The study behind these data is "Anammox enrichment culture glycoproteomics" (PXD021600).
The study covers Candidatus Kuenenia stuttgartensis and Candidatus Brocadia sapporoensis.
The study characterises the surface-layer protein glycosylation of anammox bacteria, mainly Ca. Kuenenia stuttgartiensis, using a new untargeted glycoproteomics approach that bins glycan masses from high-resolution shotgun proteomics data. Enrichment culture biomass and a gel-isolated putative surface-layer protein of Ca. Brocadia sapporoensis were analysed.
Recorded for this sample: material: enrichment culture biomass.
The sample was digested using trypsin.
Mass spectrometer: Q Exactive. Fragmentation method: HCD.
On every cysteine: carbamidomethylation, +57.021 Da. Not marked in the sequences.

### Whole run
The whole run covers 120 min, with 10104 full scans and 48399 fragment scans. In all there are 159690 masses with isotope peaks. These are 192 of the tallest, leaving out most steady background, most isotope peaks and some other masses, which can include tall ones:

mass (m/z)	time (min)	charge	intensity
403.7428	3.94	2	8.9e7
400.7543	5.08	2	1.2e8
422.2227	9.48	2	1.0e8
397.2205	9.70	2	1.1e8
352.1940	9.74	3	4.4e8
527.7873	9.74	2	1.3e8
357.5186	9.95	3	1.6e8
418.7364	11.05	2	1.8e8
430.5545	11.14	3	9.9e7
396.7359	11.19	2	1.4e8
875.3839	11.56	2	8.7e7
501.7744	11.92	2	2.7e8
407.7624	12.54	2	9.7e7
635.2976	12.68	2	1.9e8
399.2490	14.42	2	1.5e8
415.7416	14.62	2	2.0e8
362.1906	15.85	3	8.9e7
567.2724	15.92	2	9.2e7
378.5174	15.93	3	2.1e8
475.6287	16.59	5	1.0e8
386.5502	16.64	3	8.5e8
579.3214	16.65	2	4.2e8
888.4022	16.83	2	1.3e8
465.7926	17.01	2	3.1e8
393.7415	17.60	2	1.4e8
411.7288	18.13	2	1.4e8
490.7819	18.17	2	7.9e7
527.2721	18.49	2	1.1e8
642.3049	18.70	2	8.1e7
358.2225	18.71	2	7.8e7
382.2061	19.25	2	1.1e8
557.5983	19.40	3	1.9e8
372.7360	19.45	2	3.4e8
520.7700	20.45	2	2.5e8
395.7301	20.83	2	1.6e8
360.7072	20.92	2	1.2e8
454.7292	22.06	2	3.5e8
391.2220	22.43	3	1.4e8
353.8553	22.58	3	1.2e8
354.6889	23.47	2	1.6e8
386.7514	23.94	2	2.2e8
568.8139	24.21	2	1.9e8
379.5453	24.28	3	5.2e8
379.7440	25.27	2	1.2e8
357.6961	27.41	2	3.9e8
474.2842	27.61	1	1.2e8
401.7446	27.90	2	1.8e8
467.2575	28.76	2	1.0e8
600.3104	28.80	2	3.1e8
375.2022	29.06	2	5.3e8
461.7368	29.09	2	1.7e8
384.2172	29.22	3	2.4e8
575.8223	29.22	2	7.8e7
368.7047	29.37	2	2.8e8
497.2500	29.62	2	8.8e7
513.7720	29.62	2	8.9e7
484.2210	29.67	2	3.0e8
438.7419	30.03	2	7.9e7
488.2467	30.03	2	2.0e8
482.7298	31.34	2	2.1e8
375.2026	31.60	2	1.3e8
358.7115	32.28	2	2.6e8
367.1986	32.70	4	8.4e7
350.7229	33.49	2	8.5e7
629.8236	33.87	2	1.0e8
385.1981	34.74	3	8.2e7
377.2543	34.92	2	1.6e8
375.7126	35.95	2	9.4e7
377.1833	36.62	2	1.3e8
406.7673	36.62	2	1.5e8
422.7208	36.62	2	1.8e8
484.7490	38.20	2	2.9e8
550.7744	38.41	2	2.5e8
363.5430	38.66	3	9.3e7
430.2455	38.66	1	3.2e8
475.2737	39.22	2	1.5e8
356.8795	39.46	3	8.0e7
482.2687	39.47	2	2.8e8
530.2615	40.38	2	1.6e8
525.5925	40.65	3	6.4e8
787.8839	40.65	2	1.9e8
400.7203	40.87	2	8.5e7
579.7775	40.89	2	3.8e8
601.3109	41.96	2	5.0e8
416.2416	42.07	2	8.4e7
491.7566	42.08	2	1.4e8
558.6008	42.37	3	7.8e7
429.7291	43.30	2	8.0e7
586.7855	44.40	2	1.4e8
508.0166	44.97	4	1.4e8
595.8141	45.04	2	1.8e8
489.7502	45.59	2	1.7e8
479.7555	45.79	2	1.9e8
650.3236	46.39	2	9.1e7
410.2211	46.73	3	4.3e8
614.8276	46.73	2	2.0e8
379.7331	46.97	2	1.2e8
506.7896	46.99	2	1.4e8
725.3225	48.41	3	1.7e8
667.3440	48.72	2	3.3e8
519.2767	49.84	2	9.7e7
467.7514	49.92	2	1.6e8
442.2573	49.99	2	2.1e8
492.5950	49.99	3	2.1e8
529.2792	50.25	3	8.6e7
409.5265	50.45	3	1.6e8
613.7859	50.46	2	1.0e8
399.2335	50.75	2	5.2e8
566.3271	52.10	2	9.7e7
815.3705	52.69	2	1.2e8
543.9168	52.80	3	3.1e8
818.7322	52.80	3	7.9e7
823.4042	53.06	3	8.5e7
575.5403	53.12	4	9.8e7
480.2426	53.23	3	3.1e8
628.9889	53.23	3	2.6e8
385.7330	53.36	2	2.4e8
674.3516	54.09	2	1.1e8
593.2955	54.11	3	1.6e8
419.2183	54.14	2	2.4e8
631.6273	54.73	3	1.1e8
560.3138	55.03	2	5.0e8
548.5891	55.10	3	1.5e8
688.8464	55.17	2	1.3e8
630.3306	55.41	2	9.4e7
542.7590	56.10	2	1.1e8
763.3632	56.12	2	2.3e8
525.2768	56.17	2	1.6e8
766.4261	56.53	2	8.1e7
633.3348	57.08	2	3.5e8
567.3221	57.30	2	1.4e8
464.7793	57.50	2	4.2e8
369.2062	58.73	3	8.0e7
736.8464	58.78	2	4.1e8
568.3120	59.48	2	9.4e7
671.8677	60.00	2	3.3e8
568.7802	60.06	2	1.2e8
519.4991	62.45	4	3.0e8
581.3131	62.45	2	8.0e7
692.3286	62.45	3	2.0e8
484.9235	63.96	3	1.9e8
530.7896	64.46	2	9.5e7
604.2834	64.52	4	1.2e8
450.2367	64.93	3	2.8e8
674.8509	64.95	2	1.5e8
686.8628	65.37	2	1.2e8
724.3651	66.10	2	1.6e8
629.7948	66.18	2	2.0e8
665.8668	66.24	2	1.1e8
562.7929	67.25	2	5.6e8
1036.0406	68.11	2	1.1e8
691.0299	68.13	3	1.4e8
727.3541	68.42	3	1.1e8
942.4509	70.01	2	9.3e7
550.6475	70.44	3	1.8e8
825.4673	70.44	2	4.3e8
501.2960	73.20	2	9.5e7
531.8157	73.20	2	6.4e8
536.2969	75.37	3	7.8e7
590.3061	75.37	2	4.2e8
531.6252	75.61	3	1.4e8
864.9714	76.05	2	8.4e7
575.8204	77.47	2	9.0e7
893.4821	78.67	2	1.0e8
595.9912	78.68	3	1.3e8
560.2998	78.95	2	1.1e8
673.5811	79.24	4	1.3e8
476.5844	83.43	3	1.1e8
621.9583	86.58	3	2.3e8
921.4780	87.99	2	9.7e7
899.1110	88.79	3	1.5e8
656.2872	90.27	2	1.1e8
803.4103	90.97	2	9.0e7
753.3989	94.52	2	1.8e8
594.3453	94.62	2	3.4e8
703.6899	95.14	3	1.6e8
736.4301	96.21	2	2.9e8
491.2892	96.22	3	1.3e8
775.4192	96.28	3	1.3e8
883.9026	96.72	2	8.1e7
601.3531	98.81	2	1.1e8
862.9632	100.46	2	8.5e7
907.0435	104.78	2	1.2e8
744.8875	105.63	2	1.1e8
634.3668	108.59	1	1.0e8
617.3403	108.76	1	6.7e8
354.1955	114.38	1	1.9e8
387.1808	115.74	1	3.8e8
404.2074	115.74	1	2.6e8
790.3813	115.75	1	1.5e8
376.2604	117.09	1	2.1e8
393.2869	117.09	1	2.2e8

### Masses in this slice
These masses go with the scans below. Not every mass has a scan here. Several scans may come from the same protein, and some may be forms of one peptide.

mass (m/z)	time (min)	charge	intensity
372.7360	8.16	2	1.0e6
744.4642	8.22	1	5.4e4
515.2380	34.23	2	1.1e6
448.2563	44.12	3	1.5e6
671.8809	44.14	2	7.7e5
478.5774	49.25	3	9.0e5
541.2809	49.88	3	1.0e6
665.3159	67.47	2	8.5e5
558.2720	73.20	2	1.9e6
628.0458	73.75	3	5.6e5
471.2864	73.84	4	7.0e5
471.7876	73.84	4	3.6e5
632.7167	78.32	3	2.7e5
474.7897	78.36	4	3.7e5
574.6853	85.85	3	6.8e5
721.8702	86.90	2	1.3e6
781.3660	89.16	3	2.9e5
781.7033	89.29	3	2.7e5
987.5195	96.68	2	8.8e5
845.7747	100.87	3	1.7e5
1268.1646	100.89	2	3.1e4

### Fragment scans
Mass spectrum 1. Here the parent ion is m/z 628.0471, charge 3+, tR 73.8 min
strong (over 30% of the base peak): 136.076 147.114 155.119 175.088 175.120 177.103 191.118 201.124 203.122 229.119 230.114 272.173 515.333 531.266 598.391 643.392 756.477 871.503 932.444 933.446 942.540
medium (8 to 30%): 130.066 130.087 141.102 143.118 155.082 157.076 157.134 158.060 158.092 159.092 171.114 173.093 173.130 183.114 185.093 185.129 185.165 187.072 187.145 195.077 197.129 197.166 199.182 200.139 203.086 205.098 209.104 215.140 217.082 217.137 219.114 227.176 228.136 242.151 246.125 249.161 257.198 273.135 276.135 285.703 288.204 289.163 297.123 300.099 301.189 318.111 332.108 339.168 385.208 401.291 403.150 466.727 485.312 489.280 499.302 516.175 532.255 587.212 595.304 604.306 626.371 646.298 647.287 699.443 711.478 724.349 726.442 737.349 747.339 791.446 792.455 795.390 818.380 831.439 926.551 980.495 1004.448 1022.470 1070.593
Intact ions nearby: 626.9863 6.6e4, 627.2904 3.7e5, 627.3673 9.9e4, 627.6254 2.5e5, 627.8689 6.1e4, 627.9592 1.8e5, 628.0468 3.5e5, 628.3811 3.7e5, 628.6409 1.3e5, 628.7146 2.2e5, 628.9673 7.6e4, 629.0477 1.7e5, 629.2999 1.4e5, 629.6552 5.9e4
What each peak is: 175.120 = y1 +R, 288.204 = y2 +I, 401.291 = y3 +L, 515.333 = y4 +N, 643.392 = y5 +Q, 756.477 = y6 +I, 871.503 = y7 +D, 942.540 = y8 +A, 1070.593 = y9 +Q, 257.198 = b2 +KK, 485.312 = b4 +DI, 598.391 = b5 +I, 711.478 = b6 +I, 158.092 = y1-NH3
Sequence: KKDIIITQADIQNLIR, firm, 99%
Protein: Conserved hypothetical iron sulfur / metal binding protein part of the CODH/ACS complex (KsCSTR_09710, Q1PYX4, Kuenenia stuttgartiensis)
Looks chimeric with: VM(+15.99)WDTDAIHAEAFAMR [z=3] - 595.304 = y5, 724.349 = y6, 795.390 = y7, 932.444 = y8

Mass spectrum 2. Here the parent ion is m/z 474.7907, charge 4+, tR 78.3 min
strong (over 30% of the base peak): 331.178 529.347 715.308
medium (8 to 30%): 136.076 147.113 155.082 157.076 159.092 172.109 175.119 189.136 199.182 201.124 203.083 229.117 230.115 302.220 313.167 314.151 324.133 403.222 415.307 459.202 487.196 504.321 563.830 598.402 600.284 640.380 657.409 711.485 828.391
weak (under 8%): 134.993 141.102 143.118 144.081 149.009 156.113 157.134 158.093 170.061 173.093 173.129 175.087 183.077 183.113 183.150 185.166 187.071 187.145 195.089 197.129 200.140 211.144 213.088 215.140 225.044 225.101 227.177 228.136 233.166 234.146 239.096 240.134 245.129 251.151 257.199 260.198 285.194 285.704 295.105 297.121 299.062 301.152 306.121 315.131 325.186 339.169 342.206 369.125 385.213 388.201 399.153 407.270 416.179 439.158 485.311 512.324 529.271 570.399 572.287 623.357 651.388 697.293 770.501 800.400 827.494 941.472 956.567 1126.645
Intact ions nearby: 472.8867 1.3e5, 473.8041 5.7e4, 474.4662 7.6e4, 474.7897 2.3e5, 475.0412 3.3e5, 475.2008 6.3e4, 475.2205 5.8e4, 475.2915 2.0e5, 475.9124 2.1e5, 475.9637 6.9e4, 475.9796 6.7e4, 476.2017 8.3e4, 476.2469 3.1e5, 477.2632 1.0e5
Relative to scan 1, the neutral mass is about 14.01 Da heavier. Recurring here: that scan's b2, b4, b5 and b6. Moved by the same mass: scan 1's y1 to 189.136, y2 to 302.220, y3 to 415.307, y4 to 529.347, y5 to 657.409.
What each peak is: 189.136 = y1 +R(+14.02), 302.220 = y2 +I, 415.307 = y3 +L, 529.347 = y4 +N, 657.409 = y5 +Q, 770.501 = y6 +I, 956.567 = y8 +AD, 257.199 = b2 +KK, 485.311 = b4 +DI, 598.402 = b5 +I, 200.140 = b5^3, 711.485 = b6 +I, 1126.645 = b10, 563.830 = b10^2, 172.109 = y1-NH3, 285.194 = y2-NH3, 512.324 = y4-NH3, 640.380 = y5-NH3, 570.399 = a5, 301.152 = int. TQA, 315.131 = int. QAD, 342.206 = int. DII, 416.179 = int. TQAD
Sequence: KKDIIITQADIQNLIR(+14.02), good, 85%
Protein: Conserved hypothetical iron sulfur / metal binding protein part of the CODH/ACS complex (KsCSTR_09710, Q1PYX4, Kuenenia stuttgartiensis)

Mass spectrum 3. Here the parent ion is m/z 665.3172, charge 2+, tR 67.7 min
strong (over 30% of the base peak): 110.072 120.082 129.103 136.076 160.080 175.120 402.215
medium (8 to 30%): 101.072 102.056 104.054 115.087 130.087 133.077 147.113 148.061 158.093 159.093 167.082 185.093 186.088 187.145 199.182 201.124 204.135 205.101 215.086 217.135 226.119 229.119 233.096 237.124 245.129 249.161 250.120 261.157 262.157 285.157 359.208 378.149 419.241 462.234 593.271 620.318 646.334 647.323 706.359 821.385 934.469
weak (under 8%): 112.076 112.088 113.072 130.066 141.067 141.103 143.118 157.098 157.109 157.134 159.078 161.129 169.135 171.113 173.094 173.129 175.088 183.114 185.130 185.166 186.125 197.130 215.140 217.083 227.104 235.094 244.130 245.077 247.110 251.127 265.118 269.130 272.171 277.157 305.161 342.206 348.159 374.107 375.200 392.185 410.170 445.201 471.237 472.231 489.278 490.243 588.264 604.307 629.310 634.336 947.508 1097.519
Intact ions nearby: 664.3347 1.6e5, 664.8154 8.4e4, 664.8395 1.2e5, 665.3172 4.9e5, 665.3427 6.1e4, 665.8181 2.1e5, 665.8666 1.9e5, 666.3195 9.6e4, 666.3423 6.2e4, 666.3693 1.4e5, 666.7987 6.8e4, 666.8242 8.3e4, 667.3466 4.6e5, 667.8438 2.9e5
What each peak is: 147.113 = y1 +K, 261.157 = y2 +N, 375.200 = y3 +N, 462.234 = y4 +S, 593.271 = y5 +M, 706.359 = y6 +L, 821.385 = y7 +D, 934.469 = y8 +I, 233.096 = b2 +MT, 129.103 = y1-H2O, 130.087 = y1-NH3, 244.130 = y2-NH3, 445.201 = y4-NH3, 215.086 = b2-H2O, 378.149 = b3-H2O, 205.101 = a2, 342.206 = int. IDL, 392.185 = int. YID, 104.054 = M immonium, 136.076 = Y immonium
Sequence: MTYIDLMSNNK, firm, 99%
Protein: Conserved hypothetical iron sulfur / metal binding protein part of the CODH/ACS complex (KsCSTR_09710, Q1PYX4, Kuenenia stuttgartiensis)

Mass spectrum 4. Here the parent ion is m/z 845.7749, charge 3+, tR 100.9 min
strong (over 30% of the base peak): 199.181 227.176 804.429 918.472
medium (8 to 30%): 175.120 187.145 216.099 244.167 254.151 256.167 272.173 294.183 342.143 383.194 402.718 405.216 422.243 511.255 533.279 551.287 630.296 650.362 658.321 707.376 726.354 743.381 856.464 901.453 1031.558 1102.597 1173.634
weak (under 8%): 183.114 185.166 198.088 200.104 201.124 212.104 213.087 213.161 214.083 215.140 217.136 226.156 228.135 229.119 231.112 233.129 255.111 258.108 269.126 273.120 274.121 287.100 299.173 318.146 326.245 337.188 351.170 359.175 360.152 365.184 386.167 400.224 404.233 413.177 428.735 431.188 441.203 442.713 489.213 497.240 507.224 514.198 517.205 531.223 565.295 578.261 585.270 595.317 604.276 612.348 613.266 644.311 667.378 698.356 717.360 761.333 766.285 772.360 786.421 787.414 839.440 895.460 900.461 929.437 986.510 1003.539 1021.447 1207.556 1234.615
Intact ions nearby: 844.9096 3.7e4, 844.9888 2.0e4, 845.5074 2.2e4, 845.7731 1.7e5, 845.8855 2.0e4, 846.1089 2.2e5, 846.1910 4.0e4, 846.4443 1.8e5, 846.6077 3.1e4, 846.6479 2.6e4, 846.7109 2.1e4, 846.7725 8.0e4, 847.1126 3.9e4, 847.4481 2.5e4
What each peak is: 294.183 = y2 +FK, 422.243 = y3 +Q, 551.287 = y4 +E, 707.376 = y6 +GV, 804.429 = y7 +P, 402.718 = y7^2, 918.472 = y8 +N, 1031.558 = y9 +I, 1102.597 = y10 +A, 1173.634 = y11 +A, 227.176 = b2 +IL, 326.245 = b3 +V, 743.381 = b7, 856.464 = b8 +L, 1003.539 = b9 +F, 1234.615 = b12 +SGS, 404.233 = y3-H2O, 405.216 = y3-NH3, 533.279 = y4-H2O, 786.421 = y7-H2O, 900.461 = y8-H2O, 901.453 = y8-NH3, 595.317 = b6-NH3, 726.354 = b7-NH3, 839.440 = b8-NH3, 986.510 = b9-NH3, 199.181 = a2, 185.166 = int. LV-CO, 198.088 = int. SQ-H2O, 200.104 = int. QA, 201.124 = int. VE-CO, 212.104 = int. NP, 213.161 = int. LV, 216.099 = int. SQ, 228.135 = int. IN, 229.119 = int. VE, 254.151 = int. PGV, 255.111 = int. GSQ-H2O, 256.167 = int. AAI, 258.108 = int. EQ, 269.126 = int. NPG, 273.120 = int. GSQ, 287.100 = int. GDN, 299.173 = int. AIN, 359.175 = int. NML, 360.152 = int. SGSQ, 383.194 = int. PGVE, 386.167 = int. VGDN, 511.255 = int. PGVEQ, 658.321 = int. PGVEQF
Sequence: ILVGDNMLFSGSQAAINPGVEQFK, firm, 99%
Protein: Conserved hypothetical iron sulfur / metal binding protein part of the CODH/ACS complex (KsCSTR_09710, Q1PYX4, Kuenenia stuttgartiensis)

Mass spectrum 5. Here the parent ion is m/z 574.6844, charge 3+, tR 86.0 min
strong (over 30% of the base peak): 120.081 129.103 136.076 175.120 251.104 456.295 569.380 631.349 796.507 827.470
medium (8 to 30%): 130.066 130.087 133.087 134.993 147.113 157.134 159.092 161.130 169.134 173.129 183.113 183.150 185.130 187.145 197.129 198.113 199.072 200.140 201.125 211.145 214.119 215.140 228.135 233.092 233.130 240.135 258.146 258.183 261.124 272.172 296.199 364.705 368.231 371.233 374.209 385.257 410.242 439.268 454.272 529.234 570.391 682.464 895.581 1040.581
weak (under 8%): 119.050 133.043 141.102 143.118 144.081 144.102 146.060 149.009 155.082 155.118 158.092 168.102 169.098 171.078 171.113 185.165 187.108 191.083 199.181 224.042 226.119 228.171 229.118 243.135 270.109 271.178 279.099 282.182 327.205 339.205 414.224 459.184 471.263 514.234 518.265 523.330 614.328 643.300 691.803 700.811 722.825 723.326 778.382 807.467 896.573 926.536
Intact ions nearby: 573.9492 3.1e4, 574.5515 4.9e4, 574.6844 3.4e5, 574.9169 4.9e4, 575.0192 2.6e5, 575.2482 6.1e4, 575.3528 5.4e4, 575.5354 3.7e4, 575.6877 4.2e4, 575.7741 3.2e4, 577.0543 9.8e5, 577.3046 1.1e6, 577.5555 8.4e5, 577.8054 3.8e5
What each peak is: 175.120 = y1 +R, 385.257 = y3 +PI, 456.295 = y4 +A, 569.380 = y5 +I, 682.464 = y6 +I, 796.507 = y7 +N, 895.581 = y8 +V, 258.146 = b2 +KE, 518.265 = b4 +PY, 631.349 = b5 +L, 364.705 = b6^2 +P, 827.470 = b7 +V, 926.536 = b8 +V, 1040.581 = b9 +N, 158.092 = y1-NH3, 271.178 = y2-NH3, 368.231 = y3-NH3, 439.268 = y4-NH3, 240.135 = b2-H2O, 169.098 = b3-H2O^2, 327.205 = a3, 157.134 = int. IA-CO, 169.134 = int. PV-CO, 183.150 = int. LP-CO, 185.130 = int. IA, 197.129 = int. PV, 200.140 = int. NI-CO, 211.145 = int. LP, 214.119 = int. VN, 228.135 = int. NI, 233.130 = int. PY-CO, 261.124 = int. PY, 282.182 = int. IAP, 296.199 = int. PVV, 374.209 = int. PYL, 410.242 = int. PVVN, 471.263 = int. PYLP, 523.330 = int. PVVNI, 136.076 = Y immonium
Sequence: KEPYLPVVNIIAPIR, firm, 99%
Protein: Conserved hypothetical iron sulfur / metal binding protein part of the CODH/ACS complex (KsCSTR_09710, Q1PYX4, Kuenenia stuttgartiensis)

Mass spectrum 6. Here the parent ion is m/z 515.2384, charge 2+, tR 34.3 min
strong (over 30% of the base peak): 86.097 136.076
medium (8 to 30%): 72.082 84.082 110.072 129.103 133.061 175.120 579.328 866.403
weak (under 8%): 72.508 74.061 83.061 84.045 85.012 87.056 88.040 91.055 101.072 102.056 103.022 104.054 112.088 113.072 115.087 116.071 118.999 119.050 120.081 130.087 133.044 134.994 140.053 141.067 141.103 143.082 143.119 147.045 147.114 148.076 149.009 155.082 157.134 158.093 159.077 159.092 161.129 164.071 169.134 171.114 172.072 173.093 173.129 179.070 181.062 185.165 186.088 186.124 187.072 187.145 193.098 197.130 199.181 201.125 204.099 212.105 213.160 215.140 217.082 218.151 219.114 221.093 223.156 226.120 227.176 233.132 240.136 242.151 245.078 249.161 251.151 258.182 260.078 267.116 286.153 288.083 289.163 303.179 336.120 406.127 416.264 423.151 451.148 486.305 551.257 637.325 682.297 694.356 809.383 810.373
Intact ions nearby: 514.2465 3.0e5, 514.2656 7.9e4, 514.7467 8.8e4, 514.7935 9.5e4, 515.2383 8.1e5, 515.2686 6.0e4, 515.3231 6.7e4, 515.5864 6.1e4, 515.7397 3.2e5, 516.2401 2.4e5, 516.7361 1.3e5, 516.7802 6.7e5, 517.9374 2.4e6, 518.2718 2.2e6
What each peak is: 175.120 = y1 +R, 303.179 = y2 +Q, 416.264 = y3 +I, 579.328 = y4 +Y, 694.356 = y5 +D, 809.383 = y6 +D, 866.403 = y7 +G, 221.093 = b2 +YG, 336.120 = b3 +D, 451.148 = b4 +D, 158.093 = y1-NH3, 286.153 = y2-NH3, 193.098 = a2, 423.151 = a4, 242.151 = int. IQ, 288.083 = int. GDD, 84.045 = Q-NH3 immonium, 86.097 = L/I immonium, 88.040 = D immonium, 101.072 = Q immonium, 112.088 = R-NH3 immonium, 136.076 = Y immonium
Sequence: YGDDYIQR, firm, 99%
Protein: Conserved hypothetical iron sulfur / metal binding protein part of the CODH/ACS complex (KsCSTR_09710, Q1PYX4, Kuenenia stuttgartiensis)

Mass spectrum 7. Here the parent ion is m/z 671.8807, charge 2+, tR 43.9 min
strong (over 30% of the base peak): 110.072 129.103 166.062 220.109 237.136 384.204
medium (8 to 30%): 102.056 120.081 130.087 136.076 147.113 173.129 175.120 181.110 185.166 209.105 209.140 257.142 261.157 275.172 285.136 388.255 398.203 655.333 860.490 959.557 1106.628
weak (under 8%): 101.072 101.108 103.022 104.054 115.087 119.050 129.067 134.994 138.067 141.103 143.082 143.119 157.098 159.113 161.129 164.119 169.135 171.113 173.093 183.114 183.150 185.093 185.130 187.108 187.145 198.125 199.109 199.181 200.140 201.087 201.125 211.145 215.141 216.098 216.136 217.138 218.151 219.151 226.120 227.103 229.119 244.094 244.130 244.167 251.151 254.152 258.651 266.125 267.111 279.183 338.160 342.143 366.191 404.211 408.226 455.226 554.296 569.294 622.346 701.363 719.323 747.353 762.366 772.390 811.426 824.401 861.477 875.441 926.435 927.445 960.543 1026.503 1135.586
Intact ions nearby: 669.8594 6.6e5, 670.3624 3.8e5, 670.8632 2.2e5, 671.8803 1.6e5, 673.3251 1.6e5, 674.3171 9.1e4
What each peak is: 147.113 = y1 +K, 218.151 = y2 +A, 275.172 = y3 +G, 388.255 = y4 +I, 860.490 = y9, 959.557 = y10 +V, 1106.628 = y11 +F, 622.346 = y12^2 +H, 237.136 = b2 +VH, 384.204 = b3 +F, 129.103 = y1-H2O, 130.087 = y1-NH3, 200.140 = y2-H2O, 201.125 = y2-NH3, 366.191 = b3-H2O, 824.401 = b8-H2O, 209.140 = a2, 101.072 = int. GA-CO, 129.067 = int. GA, 143.119 = int. IG-CO, 157.098 = int. VG, 171.113 = int. IG, 216.098 = int. NT, 257.142 = int. HF-CO, 285.136 = int. HF, 101.108 = K immonium, 110.072 = H immonium, 120.081 = F immonium
Sequence: VHFVGNTSIIGAK, firm, 99%
Protein: Conserved hypothetical iron sulfur / metal binding protein part of the CODH/ACS complex (KsCSTR_09710, Q1PYX4, Kuenenia stuttgartiensis)

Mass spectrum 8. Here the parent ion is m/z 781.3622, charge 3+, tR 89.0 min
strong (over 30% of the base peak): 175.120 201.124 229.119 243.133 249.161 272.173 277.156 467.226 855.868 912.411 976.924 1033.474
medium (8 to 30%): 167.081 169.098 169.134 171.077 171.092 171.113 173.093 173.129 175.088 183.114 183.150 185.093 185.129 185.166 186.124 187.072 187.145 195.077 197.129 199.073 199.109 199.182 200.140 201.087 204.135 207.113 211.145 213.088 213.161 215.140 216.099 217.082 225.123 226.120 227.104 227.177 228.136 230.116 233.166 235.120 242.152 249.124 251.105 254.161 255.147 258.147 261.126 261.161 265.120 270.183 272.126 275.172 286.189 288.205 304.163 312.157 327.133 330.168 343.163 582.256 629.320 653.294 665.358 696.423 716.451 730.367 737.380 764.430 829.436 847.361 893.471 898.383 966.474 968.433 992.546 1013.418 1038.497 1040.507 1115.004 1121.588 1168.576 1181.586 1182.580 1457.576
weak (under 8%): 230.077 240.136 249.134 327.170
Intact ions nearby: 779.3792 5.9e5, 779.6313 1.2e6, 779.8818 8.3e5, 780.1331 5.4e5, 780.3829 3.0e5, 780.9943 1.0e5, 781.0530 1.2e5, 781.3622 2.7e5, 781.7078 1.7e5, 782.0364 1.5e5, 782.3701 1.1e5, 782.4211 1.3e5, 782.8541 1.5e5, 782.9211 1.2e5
What each peak is: 175.120 = y1 +R, 304.163 = y2 +E, 467.226 = y3 +Y, 582.256 = y4 +D, 653.294 = y5 +A, 898.383 = y7 +NM, 1457.576 = y12, 855.868 = y14^2 +PR, 912.411 = y15^2 +L, 976.924 = y16^2 +E, 1033.474 = y17^2 +L, 1115.004 = y18^2 +Y, 277.156 = b2 +IY, 847.361 = y14-NH3^2, 249.161 = a2
Sequence: IYLELPRPTMDDNMADYER, good, 90%
Protein: Conserved hypothetical iron sulfur / metal binding protein part of the CODH/ACS complex (KsCSTR_09710, Q1PYX4, Kuenenia stuttgartiensis)

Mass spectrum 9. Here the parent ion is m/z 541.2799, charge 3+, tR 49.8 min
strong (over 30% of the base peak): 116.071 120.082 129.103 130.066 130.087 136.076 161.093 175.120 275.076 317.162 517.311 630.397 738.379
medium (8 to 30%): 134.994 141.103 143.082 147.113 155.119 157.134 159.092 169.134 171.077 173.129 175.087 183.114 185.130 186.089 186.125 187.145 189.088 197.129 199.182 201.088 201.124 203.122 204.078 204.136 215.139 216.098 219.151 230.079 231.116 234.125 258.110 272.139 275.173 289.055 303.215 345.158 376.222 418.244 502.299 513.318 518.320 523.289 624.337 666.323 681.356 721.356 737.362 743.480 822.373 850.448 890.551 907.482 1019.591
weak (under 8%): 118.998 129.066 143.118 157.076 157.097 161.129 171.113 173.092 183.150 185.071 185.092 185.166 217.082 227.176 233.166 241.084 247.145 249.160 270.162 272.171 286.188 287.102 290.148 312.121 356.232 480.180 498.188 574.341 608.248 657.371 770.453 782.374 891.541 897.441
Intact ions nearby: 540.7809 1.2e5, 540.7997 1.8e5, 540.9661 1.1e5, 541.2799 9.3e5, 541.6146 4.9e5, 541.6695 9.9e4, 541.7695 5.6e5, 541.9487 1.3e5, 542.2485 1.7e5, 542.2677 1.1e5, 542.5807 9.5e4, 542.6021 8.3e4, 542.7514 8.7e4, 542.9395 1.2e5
What each peak is: 147.113 = y1 +K, 303.215 = y2 +R, 418.244 = y3 +D, 517.311 = y4 +V, 630.397 = y5 +L, 743.480 = y6 +L, 890.551 = y7 +F, 1019.591 = y8 +E, 189.088 = b2 +ST, 129.103 = y1-H2O, 130.087 = y1-NH3, 286.188 = y2-NH3, 171.077 = b2-H2O, 161.093 = a2, 287.102 = int. DNG, 120.082 = F immonium
Sequence: STDNGQEFLLVDRK, firm, 99%
Protein: Conserved hypothetical iron sulfur / metal binding protein part of the CODH/ACS complex (KsCSTR_09710, Q1PYX4, Kuenenia stuttgartiensis)

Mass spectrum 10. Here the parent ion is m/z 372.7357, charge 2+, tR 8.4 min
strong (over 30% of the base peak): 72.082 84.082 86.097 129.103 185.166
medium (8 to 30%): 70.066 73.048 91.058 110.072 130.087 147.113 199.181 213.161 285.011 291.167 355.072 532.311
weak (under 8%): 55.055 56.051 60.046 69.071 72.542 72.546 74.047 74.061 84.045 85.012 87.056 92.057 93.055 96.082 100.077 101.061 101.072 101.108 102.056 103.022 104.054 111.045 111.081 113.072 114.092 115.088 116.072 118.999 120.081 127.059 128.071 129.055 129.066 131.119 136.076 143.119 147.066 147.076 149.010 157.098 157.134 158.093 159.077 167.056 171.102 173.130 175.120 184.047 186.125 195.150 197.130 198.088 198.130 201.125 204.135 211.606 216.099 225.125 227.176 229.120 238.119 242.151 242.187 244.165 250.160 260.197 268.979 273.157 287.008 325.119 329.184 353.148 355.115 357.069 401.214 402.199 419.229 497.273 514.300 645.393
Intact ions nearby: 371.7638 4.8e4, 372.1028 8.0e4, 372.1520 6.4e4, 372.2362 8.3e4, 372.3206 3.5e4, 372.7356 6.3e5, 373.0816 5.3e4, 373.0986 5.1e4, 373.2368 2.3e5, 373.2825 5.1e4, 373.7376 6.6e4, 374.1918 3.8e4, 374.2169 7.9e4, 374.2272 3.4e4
What each peak is: 147.113 = y1 +K, 204.135 = y2 +G, 291.167 = y3 +S, 419.229 = y4 +Q, 532.311 = y5 +L, 645.393 = y6 +I, 213.161 = b2 +VI, 129.103 = y1-H2O, 130.087 = y1-NH3, 186.125 = y2-H2O, 273.157 = y3-H2O, 401.214 = y4-H2O, 402.199 = y4-NH3, 514.300 = y5-H2O, 195.150 = b2-H2O, 185.166 = a2, 198.088 = int. QS-H2O, 199.181 = int. IL-CO, 216.099 = int. QS, 227.176 = int. IL, 242.151 = int. LQ, 329.184 = int. LQS, 60.046 = S immonium, 72.082 = V immonium, 84.045 = Q-NH3 immonium, 84.082 = K-NH3 immonium, 86.097 = L/I immonium, 101.072 = Q immonium, 101.108 = K immonium
Sequence: VILQSGK, firm, 99%
Protein: Conserved hypothetical iron sulfur / metal binding protein part of the CODH/ACS complex (KsCSTR_09710, Q1PYX4, Kuenenia stuttgartiensis)

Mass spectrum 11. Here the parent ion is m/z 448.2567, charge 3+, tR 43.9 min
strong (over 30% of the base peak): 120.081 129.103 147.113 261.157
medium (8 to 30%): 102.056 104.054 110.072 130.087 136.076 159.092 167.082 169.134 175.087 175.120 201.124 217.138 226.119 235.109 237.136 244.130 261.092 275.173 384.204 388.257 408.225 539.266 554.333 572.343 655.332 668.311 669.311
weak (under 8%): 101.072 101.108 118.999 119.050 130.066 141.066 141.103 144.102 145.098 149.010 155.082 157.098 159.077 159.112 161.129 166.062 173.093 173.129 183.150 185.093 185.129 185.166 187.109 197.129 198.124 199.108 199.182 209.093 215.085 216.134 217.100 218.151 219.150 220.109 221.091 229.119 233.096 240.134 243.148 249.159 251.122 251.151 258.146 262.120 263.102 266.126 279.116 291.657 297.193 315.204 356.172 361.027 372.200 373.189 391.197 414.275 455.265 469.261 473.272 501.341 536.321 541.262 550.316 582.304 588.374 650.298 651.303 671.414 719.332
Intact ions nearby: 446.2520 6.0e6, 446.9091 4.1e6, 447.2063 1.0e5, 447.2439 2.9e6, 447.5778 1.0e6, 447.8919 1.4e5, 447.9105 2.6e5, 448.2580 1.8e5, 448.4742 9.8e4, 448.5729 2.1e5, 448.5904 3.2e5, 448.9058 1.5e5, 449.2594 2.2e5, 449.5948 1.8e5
The same neutral mass as scan 7, in a different charge state and at about the same time. Shared peaks include that scan's b2, b3, y1, y2, y3 and y4.
What each peak is: 147.113 = y1 +K, 218.151 = y2 +A, 275.173 = y3 +G, 388.257 = y4 +I, 501.341 = y5 +I, 588.374 = y6 +S, 237.136 = b2 +VH, 384.204 = b3 +F, 129.103 = y1-H2O, 130.087 = y1-NH3, 201.124 = y2-NH3, 258.146 = y3-NH3, 671.414 = y7-H2O, 101.108 = K immonium, 110.072 = H immonium, 120.081 = F immonium
Sequence: VHFVGNTSIIGAK, firm, 99%
Protein: Conserved hypothetical iron sulfur / metal binding protein part of the CODH/ACS complex (KsCSTR_09710, Q1PYX4, Kuenenia stuttgartiensis)

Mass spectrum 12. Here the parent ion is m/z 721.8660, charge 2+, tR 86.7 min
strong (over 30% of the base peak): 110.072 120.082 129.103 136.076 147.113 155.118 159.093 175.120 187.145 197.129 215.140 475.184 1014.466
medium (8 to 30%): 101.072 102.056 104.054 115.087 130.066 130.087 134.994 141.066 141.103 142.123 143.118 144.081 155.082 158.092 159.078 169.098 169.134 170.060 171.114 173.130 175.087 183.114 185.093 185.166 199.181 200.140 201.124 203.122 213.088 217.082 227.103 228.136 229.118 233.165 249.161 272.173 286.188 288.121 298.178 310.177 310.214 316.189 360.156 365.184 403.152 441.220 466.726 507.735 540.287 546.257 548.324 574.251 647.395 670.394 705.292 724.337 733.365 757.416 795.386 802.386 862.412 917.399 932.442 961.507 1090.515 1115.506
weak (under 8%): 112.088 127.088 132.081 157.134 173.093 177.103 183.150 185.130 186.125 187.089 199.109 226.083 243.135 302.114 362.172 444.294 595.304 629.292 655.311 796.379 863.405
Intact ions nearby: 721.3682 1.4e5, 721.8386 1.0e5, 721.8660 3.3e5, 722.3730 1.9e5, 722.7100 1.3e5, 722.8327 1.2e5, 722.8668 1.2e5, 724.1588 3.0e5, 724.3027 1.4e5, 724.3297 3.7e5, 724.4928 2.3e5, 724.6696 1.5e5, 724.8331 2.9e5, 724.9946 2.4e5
What each peak is: 147.113 = y1 +K, 310.177 = y2 +Y, 441.220 = y3 +M, 540.287 = y4 +V, 655.311 = y5 +D, 802.386 = y6 +F, 917.399 = y7 +D, 1014.466 = y8 +P, 507.735 = y8^2, 1115.506 = y9 +T, 215.140 = b2 +IT, 129.103 = y1-H2O, 130.087 = y1-NH3, 197.129 = b2-H2O, 310.214 = b3-H2O, 187.145 = a2, 298.178 = int. TIT-H2O, 316.189 = int. TIT, 360.156 = int. PDF, 362.172 = int. FDV, 475.184 = int. PDFD, 574.251 = int. PDFDV, 705.292 = int. PDFDVM, 104.054 = M immonium, 120.082 = F immonium, 136.076 = Y immonium
Sequence: ITITPDFDVMYK, firm, 99%
Protein: Conserved hypothetical iron sulfur / metal binding protein part of the CODH/ACS complex (KsCSTR_09710, Q1PYX4, Kuenenia stuttgartiensis)

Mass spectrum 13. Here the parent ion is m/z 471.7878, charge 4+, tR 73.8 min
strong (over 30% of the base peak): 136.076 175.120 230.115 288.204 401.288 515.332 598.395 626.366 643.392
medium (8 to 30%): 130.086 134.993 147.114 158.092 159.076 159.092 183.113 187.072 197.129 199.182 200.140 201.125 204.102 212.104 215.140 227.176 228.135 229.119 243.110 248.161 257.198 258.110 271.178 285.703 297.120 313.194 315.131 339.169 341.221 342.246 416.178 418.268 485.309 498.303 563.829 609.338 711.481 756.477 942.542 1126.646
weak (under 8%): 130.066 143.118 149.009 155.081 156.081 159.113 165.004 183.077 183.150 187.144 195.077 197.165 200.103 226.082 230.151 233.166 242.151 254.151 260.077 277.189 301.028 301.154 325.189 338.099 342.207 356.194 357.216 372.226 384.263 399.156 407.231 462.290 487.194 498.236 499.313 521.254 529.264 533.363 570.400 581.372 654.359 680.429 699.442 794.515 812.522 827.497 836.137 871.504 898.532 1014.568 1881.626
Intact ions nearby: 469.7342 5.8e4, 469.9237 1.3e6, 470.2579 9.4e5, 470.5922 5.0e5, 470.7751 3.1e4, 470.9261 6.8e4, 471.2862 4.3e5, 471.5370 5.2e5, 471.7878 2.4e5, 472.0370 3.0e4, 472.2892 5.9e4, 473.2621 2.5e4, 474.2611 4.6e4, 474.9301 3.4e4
What each peak is: 175.120 = y1 +R, 288.204 = y2 +I, 401.288 = y3 +L, 515.332 = y4 +N, 643.392 = y5 +Q, 756.477 = y6 +I, 871.504 = y7 +D, 942.542 = y8 +A, 257.198 = b2 +KK, 372.226 = b3 +D, 485.309 = b4 +I, 598.395 = b5 +I, 711.481 = b6 +I, 812.522 = b7 +T, 1126.646 = b10 +QAD, 563.829 = b10^2, 158.092 = y1-NH3, 271.178 = y2-NH3, 384.263 = y3-NH3, 498.303 = y4-NH3, 626.366 = y5-NH3, 581.372 = b5-NH3, 794.515 = b7-H2O, 570.400 = a5, 159.076 = int. AD-CO, 187.072 = int. AD, 187.144 = int. IT-CO, 197.129 = int. IT-H2O, 199.182 = int. II-CO, 200.103 = int. QA, 200.140 = int. NL-CO, 201.125 = int. DI-CO, 212.104 = int. TQ-H2O, 215.140 = int. IT, 227.176 = int. II, 228.135 = int. NL, 229.119 = int. DI, 230.115 = int. TQ, 242.151 = int. IQ, 243.110 = int. QN, 301.154 = int. TQA, 315.131 = int. QAD, 341.221 = int. NLI, 342.207 = int. DII, 356.194 = int. IQN, 357.216 = int. KDI, 416.178 = int. TQAD
Sequence: KKDIIITQADIQNLIR selected as M+2, firm, 99%
Protein: Conserved hypothetical iron sulfur / metal binding protein part of the CODH/ACS complex (KsCSTR_09710, Q1PYX4, Kuenenia stuttgartiensis)

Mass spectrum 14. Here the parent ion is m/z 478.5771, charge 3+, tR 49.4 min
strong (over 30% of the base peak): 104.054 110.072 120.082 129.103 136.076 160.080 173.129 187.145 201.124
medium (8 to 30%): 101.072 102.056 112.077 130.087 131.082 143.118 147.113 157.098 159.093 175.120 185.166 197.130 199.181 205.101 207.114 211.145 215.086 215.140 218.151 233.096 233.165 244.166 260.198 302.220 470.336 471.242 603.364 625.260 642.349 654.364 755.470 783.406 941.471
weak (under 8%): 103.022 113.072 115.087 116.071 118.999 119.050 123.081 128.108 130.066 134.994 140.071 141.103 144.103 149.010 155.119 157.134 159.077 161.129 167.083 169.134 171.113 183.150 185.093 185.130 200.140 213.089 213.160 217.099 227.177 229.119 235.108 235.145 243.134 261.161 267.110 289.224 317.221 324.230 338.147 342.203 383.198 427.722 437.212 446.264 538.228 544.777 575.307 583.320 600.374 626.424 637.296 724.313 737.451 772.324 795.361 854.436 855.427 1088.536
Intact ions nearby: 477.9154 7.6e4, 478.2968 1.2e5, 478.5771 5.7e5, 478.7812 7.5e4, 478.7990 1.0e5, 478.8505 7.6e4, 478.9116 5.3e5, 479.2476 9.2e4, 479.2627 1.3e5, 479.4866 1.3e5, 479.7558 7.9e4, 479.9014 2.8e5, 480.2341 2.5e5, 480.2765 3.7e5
What each peak is: 147.113 = y1 +K, 218.151 = y2 +A, 317.221 = y3 +V, 446.264 = y4 +E, 583.320 = y5 +H, 654.364 = y6 +A, 783.406 = y7 +E, 854.436 = y8 +A, 427.722 = y8^2, 941.471 = y9 +S, 471.242 = y9^2, 1088.536 = y10 +F, 544.777 = y10^2, 233.096 = b2 +MT, 129.103 = y1-H2O, 130.087 = y1-NH3, 200.140 = y2-H2O, 201.124 = y2-NH3, 383.198 = y7-H2O^2, 215.086 = b2-H2O, 205.101 = a2, 338.147 = int. EAH, 102.056 = E immonium, 104.054 = M immonium, 110.072 = H immonium, 120.082 = F immonium
Sequence: MTLFSAEAHEVAK, firm, 99%
Protein: Conserved hypothetical iron sulfur / metal binding protein part of the CODH/ACS complex (KsCSTR_09710, Q1PYX4, Kuenenia stuttgartiensis)

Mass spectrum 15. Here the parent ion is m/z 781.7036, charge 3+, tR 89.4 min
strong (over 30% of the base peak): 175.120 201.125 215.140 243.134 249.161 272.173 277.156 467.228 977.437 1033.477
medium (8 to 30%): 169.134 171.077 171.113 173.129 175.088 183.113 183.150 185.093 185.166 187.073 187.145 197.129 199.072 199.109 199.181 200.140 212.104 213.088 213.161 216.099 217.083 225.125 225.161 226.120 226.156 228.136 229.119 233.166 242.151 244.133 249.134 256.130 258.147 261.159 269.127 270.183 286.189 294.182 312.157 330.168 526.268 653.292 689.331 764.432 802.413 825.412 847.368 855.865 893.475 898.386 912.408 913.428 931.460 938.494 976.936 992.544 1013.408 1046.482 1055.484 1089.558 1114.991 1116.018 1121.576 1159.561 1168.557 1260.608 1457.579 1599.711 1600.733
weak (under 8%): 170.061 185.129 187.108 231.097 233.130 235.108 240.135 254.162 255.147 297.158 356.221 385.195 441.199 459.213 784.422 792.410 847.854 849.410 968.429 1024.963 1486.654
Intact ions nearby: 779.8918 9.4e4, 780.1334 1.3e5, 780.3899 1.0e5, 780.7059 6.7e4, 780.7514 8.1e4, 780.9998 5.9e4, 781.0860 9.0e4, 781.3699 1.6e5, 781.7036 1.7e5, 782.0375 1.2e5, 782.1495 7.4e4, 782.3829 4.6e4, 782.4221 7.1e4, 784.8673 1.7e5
What each peak is: 175.120 = y1 +R, 467.228 = y3 +YE, 653.292 = y5 +AD, 898.386 = y7 +NM, 1013.408 = y8 +D, 1457.579 = y12, 855.865 = y14^2 +PR, 912.408 = y15^2 +L, 976.936 = y16^2 +E, 1033.477 = y17^2 +L, 277.156 = b2 +IY, 847.368 = y14-NH3^2, 968.429 = y16-NH3^2, 1024.963 = y17-NH3^2, 249.161 = a2, 356.221 = int. LEL, 977.437 = y16^2 iso1
Sequence: IYLELPRPTMDDNMADYER selected as M+1, firm, 99%
Protein: Conserved hypothetical iron sulfur / metal binding protein part of the CODH/ACS complex (KsCSTR_09710, Q1PYX4, Kuenenia stuttgartiensis)

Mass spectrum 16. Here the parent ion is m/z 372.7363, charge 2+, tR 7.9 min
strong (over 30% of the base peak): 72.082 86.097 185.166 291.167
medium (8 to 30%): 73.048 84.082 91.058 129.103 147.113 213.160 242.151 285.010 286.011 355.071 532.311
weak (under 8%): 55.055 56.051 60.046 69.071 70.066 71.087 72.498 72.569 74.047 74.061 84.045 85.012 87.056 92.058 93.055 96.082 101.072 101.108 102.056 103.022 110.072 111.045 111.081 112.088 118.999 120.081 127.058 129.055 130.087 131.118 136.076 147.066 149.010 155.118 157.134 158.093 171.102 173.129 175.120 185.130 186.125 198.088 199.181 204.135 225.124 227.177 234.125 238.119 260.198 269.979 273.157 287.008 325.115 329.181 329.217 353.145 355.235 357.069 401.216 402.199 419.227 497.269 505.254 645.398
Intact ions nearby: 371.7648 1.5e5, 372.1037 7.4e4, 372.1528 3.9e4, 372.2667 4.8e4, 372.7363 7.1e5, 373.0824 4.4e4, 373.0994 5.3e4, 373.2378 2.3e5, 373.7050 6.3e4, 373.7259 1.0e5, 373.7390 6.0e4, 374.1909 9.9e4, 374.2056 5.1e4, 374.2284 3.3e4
The same precursor as scan 10 and at about the same time. Recurring here: scan 10's b2, y1, y2, y3, y4, y5 and y6.
What each peak is: 147.113 = y1 +K, 204.135 = y2 +G, 291.167 = y3 +S, 419.227 = y4 +Q, 532.311 = y5 +L, 645.398 = y6 +I, 213.160 = b2 +VI, 129.103 = y1-H2O, 130.087 = y1-NH3, 186.125 = y2-H2O, 273.157 = y3-H2O, 401.216 = y4-H2O, 402.199 = y4-NH3, 185.166 = a2, 199.181 = int. IL-CO, 227.177 = int. IL, 242.151 = int. LQ, 329.181 = int. LQS, 355.235 = int. ILQ, 60.046 = S immonium, 72.082 = V immonium, 84.045 = Q-NH3 immonium, 84.082 = K-NH3 immonium, 86.097 = L/I immonium, 101.072 = Q immonium, 101.108 = K immonium
Sequence: VILQSGK, firm, 99%
Protein: Conserved hypothetical iron sulfur / metal binding protein part of the CODH/ACS complex (KsCSTR_09710, Q1PYX4, Kuenenia stuttgartiensis)

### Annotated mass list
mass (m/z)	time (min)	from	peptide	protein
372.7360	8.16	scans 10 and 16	VILQSGK	Conserved hypothetical iron sulfur / metal binding protein part of the CODH/ACS complex (Q1PYX4)
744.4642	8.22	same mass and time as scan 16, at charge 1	VILQSGK	Conserved hypothetical iron sulfur / metal binding protein part of the CODH/ACS complex (Q1PYX4)
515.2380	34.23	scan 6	YGDDYIQR	Conserved hypothetical iron sulfur / metal binding protein part of the CODH/ACS complex (Q1PYX4)
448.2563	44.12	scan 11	VHFVGNTSIIGAK	Conserved hypothetical iron sulfur / metal binding protein part of the CODH/ACS complex (Q1PYX4)
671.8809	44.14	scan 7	VHFVGNTSIIGAK	Conserved hypothetical iron sulfur / metal binding protein part of the CODH/ACS complex (Q1PYX4)
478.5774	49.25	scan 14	MTLFSAEAHEVAK	Conserved hypothetical iron sulfur / metal binding protein part of the CODH/ACS complex (Q1PYX4)
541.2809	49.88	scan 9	STDNGQEFLLVDRK	Conserved hypothetical iron sulfur / metal binding protein part of the CODH/ACS complex (Q1PYX4)
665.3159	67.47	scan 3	MTYIDLMSNNK	Conserved hypothetical iron sulfur / metal binding protein part of the CODH/ACS complex (Q1PYX4)
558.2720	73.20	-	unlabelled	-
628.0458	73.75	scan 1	KKDIIITQADIQNLIR	Conserved hypothetical iron sulfur / metal binding protein part of the CODH/ACS complex (Q1PYX4)
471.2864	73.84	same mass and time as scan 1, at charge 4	KKDIIITQADIQNLIR	Conserved hypothetical iron sulfur / metal binding protein part of the CODH/ACS complex (Q1PYX4)
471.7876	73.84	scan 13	KKDIIITQADIQNLIR selected as M+2	Conserved hypothetical iron sulfur / metal binding protein part of the CODH/ACS complex (Q1PYX4)
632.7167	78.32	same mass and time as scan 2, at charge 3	KKDIIITQADIQNLIR(+14.02)	Conserved hypothetical iron sulfur / metal binding protein part of the CODH/ACS complex (Q1PYX4)
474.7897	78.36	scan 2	KKDIIITQADIQNLIR(+14.02)	Conserved hypothetical iron sulfur / metal binding protein part of the CODH/ACS complex (Q1PYX4)
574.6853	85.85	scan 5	KEPYLPVVNIIAPIR	Conserved hypothetical iron sulfur / metal binding protein part of the CODH/ACS complex (Q1PYX4)
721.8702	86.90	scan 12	ITITPDFDVMYK	Conserved hypothetical iron sulfur / metal binding protein part of the CODH/ACS complex (Q1PYX4)
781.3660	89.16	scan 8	IYLELPRPTMDDNMADYER	Conserved hypothetical iron sulfur / metal binding protein part of the CODH/ACS complex (Q1PYX4)
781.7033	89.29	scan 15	IYLELPRPTMDDNMADYER selected as M+1	Conserved hypothetical iron sulfur / metal binding protein part of the CODH/ACS complex (Q1PYX4)
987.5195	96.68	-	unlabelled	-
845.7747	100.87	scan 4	ILVGDNMLFSGSQAAINPGVEQFK	Conserved hypothetical iron sulfur / metal binding protein part of the CODH/ACS complex (Q1PYX4)
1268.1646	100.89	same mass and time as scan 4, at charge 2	ILVGDNMLFSGSQAAINPGVEQFK	Conserved hypothetical iron sulfur / metal binding protein part of the CODH/ACS complex (Q1PYX4)

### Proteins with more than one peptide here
- Scans 1, 2, 3, 4, 5, 6, 7, 8, 9, 10, 11, 12, 13, 14, 15 and 16: 11 peptides of Conserved hypothetical iron sulfur / metal binding protein part of the CODH/ACS complex (KsCSTR_09710, Q1PYX4, Kuenenia stuttgartiensis). These scans cover residues 51-57, 102-125, 133-151, 250-257, 321-335, 428-439, 484-497, 502-517, 572-597 and 603-613 of its 644 residues.